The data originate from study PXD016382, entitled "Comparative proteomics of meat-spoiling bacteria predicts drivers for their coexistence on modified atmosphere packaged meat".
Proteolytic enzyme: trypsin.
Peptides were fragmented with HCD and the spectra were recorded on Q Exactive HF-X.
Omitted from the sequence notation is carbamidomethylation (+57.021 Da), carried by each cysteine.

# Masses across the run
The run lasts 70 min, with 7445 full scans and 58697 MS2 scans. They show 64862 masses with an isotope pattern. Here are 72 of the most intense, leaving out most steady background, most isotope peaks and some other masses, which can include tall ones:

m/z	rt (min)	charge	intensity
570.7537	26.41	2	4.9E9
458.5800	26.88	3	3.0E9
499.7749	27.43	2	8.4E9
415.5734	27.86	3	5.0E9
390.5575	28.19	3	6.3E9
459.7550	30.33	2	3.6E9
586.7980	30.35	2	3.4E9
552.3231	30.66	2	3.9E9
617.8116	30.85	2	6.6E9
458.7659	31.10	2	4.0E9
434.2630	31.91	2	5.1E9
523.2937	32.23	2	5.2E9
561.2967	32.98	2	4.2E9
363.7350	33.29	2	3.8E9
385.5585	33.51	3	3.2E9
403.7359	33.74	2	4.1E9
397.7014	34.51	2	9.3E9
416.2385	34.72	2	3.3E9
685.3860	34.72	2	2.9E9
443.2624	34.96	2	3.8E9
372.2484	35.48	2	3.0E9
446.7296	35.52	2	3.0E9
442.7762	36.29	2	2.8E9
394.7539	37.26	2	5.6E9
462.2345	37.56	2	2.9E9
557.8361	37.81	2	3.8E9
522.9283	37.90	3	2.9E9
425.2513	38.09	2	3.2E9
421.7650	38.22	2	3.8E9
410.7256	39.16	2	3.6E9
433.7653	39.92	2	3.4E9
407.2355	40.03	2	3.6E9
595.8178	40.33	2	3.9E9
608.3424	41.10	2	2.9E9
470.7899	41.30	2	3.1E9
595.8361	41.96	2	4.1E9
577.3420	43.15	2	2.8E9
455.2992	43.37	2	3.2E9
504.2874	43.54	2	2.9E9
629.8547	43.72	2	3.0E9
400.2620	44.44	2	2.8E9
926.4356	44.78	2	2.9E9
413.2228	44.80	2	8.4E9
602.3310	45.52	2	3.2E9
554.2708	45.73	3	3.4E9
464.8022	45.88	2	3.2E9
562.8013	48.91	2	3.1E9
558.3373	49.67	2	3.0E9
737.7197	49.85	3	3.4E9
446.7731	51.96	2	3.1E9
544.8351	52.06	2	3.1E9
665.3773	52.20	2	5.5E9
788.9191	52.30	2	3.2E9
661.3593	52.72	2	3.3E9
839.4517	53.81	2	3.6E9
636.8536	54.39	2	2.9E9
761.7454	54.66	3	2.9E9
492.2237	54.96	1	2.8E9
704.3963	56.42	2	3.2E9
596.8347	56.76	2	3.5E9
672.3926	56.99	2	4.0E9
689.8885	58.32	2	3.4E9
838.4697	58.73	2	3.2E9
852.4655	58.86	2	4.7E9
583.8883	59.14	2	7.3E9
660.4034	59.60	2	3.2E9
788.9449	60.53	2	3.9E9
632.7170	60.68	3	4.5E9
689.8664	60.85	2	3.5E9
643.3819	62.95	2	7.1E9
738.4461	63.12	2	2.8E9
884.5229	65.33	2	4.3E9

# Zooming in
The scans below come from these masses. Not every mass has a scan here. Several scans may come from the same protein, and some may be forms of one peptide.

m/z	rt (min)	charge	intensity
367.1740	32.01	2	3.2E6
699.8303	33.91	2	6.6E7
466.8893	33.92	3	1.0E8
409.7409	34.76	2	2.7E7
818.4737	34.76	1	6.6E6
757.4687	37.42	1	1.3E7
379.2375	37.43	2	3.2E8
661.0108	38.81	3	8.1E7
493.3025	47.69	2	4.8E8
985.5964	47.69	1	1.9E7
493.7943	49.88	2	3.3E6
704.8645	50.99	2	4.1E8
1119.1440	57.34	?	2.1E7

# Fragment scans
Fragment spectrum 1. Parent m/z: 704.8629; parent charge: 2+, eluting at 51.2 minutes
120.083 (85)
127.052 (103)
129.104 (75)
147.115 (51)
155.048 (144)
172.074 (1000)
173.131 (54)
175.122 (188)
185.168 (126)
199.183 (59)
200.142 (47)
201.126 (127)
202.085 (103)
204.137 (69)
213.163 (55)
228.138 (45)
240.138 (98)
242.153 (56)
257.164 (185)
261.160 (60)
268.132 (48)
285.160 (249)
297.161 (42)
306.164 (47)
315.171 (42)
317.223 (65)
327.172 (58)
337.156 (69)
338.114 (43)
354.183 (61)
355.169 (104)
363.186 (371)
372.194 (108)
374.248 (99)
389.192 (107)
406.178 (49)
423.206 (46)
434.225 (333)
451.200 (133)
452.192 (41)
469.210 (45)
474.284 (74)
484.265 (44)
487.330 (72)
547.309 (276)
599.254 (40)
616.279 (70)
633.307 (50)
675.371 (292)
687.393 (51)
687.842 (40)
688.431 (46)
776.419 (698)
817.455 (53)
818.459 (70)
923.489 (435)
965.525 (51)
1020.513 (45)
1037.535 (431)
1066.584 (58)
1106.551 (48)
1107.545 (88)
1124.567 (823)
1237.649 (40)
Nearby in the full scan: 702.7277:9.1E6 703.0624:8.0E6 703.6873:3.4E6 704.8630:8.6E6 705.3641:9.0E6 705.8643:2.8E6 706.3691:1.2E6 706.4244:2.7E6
Explained peaks: y1 +R 175.122; y2 +M 306.164; y3 +G 363.186; y4 +A 434.225; y5 +L 547.309; y6 +Q 675.371; y7 +T 776.419; y8 +F 923.489; y9 +N 1037.535; y10 +S 1124.567; y11 +I 1237.649; b2 +GN 172.074; b3 +I 285.160; b4 +S 372.194; b6 +NF 633.307; y9-NH3 1020.513; y10-H2O 1106.551; y10-NH3 1107.545; b2-NH3 155.048; b3-NH3 268.132; b4-H2O 354.183; b4-NH3 355.169; b5-NH3 469.210; b6-NH3 616.279; a3 257.164; int. IS-CO 173.131; int. NI-CO 200.142; int. IS 201.126; int. SN 202.085; int. NI 228.138; int. QL 242.153; int. NIS-H2O 297.161; int. NIS 315.171; imm F 120.083
Plausible peptides:
- GNISNFTQLAGMR, 99%

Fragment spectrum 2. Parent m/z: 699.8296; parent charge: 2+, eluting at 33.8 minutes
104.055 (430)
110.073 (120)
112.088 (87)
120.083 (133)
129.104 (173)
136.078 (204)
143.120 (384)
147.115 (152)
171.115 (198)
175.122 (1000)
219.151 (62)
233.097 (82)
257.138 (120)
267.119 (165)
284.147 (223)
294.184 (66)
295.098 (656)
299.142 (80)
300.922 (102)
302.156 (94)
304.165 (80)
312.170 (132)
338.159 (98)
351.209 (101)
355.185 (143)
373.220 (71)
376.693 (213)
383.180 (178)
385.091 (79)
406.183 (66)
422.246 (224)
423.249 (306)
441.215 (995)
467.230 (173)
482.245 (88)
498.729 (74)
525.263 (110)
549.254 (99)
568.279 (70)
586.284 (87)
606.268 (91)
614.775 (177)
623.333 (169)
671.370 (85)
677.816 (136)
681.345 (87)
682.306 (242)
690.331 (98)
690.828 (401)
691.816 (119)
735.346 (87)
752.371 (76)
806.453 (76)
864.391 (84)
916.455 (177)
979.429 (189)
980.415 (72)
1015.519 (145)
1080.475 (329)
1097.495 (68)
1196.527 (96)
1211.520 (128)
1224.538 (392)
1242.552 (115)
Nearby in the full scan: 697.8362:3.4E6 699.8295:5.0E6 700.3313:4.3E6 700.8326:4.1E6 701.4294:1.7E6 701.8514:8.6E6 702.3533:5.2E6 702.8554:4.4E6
Explained peaks: y1 +R 175.122; y2 +E 304.165; y3 +Y 467.230; y4 +R 623.333; y5 +E 752.371; y5++ 376.693; y6++ +E 441.215; y7++ +D 498.729; y8 +T 1097.495; y8++ 549.254; y9++ +M 614.775; b2 +GL 171.115; b3 +M 302.156; b10 1224.538; y5-NH3 735.346; y6-NH3 864.391; y7-NH3 979.429; y8-NH3 1080.475; y9-NH3 1211.520; b3-H2O 284.147; a2 143.120; p-H2O++ 690.828; int. MT 233.097; imm M 104.055; imm R-NH3 112.088; imm Y 136.078
Plausible peptides:
- GLMTDEERYER, 99%

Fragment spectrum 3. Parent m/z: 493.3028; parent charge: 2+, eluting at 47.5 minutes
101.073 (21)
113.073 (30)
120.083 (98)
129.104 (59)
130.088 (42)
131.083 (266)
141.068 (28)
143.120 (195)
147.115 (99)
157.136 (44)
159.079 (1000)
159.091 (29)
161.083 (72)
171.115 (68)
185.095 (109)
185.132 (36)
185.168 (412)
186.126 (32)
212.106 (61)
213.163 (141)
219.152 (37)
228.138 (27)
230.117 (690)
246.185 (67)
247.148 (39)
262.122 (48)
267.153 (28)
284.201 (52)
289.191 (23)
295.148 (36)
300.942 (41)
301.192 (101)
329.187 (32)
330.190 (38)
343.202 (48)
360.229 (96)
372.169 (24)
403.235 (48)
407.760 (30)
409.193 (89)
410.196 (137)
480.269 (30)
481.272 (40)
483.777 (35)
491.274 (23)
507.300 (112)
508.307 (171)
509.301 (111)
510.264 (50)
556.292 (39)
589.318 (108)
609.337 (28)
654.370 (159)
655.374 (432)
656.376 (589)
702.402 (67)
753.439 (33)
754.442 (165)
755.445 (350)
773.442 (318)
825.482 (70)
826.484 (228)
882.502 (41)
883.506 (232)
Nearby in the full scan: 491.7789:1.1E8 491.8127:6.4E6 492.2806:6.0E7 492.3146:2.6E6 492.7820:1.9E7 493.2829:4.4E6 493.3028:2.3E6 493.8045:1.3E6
Explained peaks: y1 +K 147.115; y3 +AA 289.191; y4 +N 403.235; y5 +W 589.318; y6 +I 702.402; y7 +A 773.442; b2 +VI 213.163; b3 +A 284.201; y1-H2O 129.104; y1-NH3 130.088; a2 185.168; imm W 159.091
Plausible peptides:
- VIAIWNAAK, 99%
Looks chimeric with: TGAVFFNVK (2+, m/z 491.78): b2 159.079; b3 230.117; y2 246.185; b4 329.187; y3 360.229; y4 507.300; y5 654.370; y6 753.439

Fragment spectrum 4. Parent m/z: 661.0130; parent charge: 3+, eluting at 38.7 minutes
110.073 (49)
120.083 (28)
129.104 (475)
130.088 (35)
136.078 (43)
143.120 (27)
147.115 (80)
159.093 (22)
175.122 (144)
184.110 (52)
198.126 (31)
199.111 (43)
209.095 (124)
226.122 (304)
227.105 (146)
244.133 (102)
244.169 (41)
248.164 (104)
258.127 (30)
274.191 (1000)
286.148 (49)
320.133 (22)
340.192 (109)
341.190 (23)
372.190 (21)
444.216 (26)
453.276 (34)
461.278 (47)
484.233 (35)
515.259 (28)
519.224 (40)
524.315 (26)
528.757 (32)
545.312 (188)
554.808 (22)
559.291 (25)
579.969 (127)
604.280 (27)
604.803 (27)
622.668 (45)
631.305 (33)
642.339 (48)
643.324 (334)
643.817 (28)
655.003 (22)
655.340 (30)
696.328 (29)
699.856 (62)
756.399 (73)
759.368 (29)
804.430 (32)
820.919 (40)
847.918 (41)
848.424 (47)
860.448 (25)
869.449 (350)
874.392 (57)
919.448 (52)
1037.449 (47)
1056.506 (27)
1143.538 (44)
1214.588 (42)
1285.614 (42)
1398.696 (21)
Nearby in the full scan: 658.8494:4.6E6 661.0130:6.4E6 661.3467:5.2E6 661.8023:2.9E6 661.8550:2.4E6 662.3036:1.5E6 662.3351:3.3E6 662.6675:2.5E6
Explained peaks: y1 +K 147.115; y2 +T 248.164; y4 +NV 461.278; y7 +EVD 804.430; y8 +D 919.448; y9 +H 1056.506; y9++ 528.757; y10 +S 1143.538; y11 +A 1214.588; y12 +A 1285.614; y13 +L 1398.696; y13++ 699.856; y14++ +I 756.399; y15++ +E 820.919; y16++ +P 869.449; y16+++ 579.969; y17+++ +K 622.668; b2 +DK 244.133; b3 +P 341.190; y1-H2O 129.104; y1-NH3 130.088; y16-H2O++ 860.448; b2-H2O 226.122; b2-NH3 227.105; b6-NH3++ 340.192; p-H2O+++ 655.003; p-NH3+++ 655.340; int. PEIL 453.276; int. PEILA 524.315; imm H 110.073
Plausible peptides:
- DKPEILAASHDEVDNVTK, 99%

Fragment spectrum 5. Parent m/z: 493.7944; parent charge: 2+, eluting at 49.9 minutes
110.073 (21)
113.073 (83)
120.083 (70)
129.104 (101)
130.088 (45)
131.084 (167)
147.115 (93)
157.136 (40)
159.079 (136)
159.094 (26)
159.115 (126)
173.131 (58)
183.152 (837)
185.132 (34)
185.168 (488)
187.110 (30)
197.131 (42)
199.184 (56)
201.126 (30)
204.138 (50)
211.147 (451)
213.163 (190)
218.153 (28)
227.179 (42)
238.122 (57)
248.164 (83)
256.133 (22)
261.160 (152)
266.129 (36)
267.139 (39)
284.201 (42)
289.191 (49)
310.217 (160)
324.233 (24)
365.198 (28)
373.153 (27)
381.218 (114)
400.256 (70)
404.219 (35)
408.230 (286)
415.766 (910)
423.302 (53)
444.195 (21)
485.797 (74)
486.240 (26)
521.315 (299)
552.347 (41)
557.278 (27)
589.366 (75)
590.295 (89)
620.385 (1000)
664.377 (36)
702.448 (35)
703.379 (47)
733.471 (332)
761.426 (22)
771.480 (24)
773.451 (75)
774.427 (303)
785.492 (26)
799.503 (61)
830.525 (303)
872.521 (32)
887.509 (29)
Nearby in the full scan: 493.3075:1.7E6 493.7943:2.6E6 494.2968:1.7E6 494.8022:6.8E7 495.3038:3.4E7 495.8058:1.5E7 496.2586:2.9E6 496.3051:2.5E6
Relative to scan 3, this peptide measures about 0.98 Da heavier. Recurring here: that scan's b2, b3, y1 and y3. Shifted by that mass: scan 3's y4 to 404.219, y5 to 590.295, y6 to 703.379, y7 to 774.427.
Explained peaks: y1 +K 147.115; y2 +A 218.153; y3 +A 289.191; y4 +N[Deamidated] 404.219; y5 +W 590.295; y6 +I 703.379; y7 +A 774.427; y8 +I 887.509; b2 +VI 213.163; b3 +A 284.201; y1-H2O 129.104; y1-NH3 130.088; y2-NH3 201.126; a2 185.168; imm W 159.094
Plausible peptides:
- VIAIWN[Deamidated]AAK, 99%

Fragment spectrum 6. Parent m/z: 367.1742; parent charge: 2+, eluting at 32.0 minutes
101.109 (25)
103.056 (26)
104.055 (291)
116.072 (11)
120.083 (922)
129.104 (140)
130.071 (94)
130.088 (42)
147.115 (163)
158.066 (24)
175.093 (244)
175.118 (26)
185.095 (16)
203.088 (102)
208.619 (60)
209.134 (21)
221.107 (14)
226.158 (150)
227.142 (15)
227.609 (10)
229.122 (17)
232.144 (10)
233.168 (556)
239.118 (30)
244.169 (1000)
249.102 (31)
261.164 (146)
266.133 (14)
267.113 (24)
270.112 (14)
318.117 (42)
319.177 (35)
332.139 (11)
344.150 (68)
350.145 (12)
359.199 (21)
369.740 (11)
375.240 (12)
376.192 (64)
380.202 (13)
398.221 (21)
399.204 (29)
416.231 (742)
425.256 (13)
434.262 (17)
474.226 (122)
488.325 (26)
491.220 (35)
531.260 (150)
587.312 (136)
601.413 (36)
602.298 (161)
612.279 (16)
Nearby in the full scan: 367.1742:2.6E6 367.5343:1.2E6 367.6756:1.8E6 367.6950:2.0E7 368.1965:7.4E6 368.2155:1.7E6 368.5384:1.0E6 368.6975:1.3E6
Explained peaks: y2 +GR 232.144; y3 +S 319.177; y4 +P 416.231; y4++ 208.619; y5 +D 531.260; y5++ 266.133; y6 +A 602.298; b2 +MA 203.088; b3 +D 318.117; y4-H2O 398.221; y4-NH3 399.204; a2 175.093; imm M 104.055
Plausible peptides:
- MADPSGR, 99%

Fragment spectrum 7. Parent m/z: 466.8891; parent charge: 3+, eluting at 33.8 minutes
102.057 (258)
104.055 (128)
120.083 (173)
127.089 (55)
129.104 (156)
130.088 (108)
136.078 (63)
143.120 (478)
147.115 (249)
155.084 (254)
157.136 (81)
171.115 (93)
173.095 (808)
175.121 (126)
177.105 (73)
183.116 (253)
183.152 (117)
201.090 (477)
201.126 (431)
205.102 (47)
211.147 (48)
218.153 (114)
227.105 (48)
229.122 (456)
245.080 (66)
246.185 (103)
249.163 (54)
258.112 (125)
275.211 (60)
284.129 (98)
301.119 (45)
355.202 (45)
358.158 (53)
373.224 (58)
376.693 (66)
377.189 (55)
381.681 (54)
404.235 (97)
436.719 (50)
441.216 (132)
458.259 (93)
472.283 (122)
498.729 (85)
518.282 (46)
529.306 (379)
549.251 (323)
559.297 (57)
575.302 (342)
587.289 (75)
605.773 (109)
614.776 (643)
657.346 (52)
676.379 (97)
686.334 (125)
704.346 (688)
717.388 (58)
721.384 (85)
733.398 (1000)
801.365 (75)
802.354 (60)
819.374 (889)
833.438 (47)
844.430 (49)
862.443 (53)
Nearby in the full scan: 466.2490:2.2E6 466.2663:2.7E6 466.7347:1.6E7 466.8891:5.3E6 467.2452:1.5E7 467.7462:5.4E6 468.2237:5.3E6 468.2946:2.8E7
Same neutral mass as scan 2, in a different charge state and at about the same time. The peaks in common include that scan's b2, y1, y5++, y6++, y7++, y8++ and y9++.
Explained peaks: y1 +R 175.121; y5++ 376.693; y6++ +E 441.216; y7++ +D 498.729; y8++ +T 549.251; y9++ +M 614.776; b2 +GL 171.115; y9-H2O++ 605.773; a2 143.120; imm E 102.057; imm M 104.055; imm Y 136.078
Plausible peptides:
- GLMTDEERYER, 99%
Looks chimeric with: LDEGNWAK (2+, m/z 466.73): y1 147.115; y2 218.153; b2 229.122; y3 404.235; y4 518.282; y5 575.302; y6 704.346; y7 819.374

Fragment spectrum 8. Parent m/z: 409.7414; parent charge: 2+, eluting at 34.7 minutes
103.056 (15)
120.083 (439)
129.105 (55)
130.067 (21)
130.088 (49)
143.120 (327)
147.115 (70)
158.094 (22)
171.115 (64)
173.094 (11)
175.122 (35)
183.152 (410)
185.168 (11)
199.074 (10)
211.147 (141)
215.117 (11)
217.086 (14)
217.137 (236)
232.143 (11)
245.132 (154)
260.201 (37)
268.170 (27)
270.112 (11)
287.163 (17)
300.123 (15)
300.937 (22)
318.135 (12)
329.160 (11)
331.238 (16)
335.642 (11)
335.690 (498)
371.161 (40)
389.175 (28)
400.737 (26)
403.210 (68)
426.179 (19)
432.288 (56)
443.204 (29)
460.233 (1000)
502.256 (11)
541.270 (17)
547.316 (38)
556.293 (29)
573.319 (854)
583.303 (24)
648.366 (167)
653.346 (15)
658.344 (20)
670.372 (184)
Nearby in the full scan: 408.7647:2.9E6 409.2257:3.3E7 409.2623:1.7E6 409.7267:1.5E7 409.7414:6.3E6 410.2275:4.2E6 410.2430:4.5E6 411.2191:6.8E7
Explained peaks: y1 +K 147.115; y2 +L 260.201; y3 +A 331.238; y4 +T 432.288; y5 +D 547.316; y6 +T 648.366; b2 +GL 171.115; y1-H2O 129.105; y1-NH3 130.088; b6-H2O 541.270; a2 143.120; p-H2O++ 400.737
Plausible peptides:
- GLTDTALK, 99%
Looks chimeric with: FPLGGNGR (2+, m/z 409.23): y1 175.122; y2 232.143; b2 245.132; y4 403.210; y5 460.233; y6 573.319; y7 670.372

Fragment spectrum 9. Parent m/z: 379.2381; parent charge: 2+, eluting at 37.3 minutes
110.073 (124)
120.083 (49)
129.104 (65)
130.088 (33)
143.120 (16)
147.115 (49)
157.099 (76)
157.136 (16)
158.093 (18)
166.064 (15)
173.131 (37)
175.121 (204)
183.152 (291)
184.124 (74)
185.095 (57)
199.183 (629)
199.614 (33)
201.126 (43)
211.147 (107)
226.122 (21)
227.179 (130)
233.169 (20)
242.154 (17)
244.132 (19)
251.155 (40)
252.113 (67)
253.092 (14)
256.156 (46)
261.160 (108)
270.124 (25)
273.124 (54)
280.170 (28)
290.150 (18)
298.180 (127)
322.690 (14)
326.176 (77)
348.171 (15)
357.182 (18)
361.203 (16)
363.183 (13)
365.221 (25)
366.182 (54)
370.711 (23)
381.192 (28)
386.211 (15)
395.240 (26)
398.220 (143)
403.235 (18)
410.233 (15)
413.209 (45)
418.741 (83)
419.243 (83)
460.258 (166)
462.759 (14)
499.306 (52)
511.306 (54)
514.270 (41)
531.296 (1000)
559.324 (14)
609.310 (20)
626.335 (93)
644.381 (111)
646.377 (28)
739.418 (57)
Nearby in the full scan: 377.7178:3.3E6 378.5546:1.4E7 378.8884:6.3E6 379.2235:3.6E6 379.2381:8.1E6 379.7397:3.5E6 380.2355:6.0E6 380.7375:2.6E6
Explained peaks: y1 +R 175.121; y2 +D 290.150; y3 +L 403.235; y4 +G 460.258; y5 +A 531.296; y6 +I 644.381; y6++ 322.690; b2 +LI 227.179; y1-NH3 158.093; y2-NH3 273.124; y3-NH3 386.211; y5-NH3 514.270; a2 199.183; int. IAG 242.154; int. AGLD 357.182
Plausible peptides:
- LIAGLDR, 99%
Looks chimeric with: PLSPLDIHNK (3+, m/z 378.55): y1 147.115; b2 211.147; y2 261.160; b3 298.180; y3 398.220; y4 511.306; y5 626.335; y6 739.418

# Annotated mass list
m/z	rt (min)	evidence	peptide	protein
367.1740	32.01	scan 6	MADPSGR	rpoC
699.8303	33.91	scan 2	GLMTDEERYER	rpoC
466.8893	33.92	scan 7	GLMTDEERYER	rpoC
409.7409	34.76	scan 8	GLTDTALK	rpoC
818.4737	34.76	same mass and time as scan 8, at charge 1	GLTDTALK	rpoC
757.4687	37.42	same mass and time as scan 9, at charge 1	LIAGLDR	rpoC
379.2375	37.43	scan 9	LIAGLDR	rpoC
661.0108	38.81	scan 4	DKPEILAASHDEVDNVTK	rpoC
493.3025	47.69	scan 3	VIAIWNAAK	rpoC
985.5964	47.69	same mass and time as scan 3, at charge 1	VIAIWNAAK	rpoC
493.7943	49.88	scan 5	VIAIWN[Deamidated]AAK	rpoC
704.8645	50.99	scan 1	GNISNFTQLAGMR	rpoC
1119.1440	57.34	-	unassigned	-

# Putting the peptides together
- Scans 1, 2, 3, 4, 5, 6, 7, 8 and 9: 7 peptides of DNA-directed RNA polymerase subunit beta' (rpoC, P77839). These scans cover residues 668-685, 690-709, 716-722, 736-748, 751-757 and 786-793 of its 1053 residues.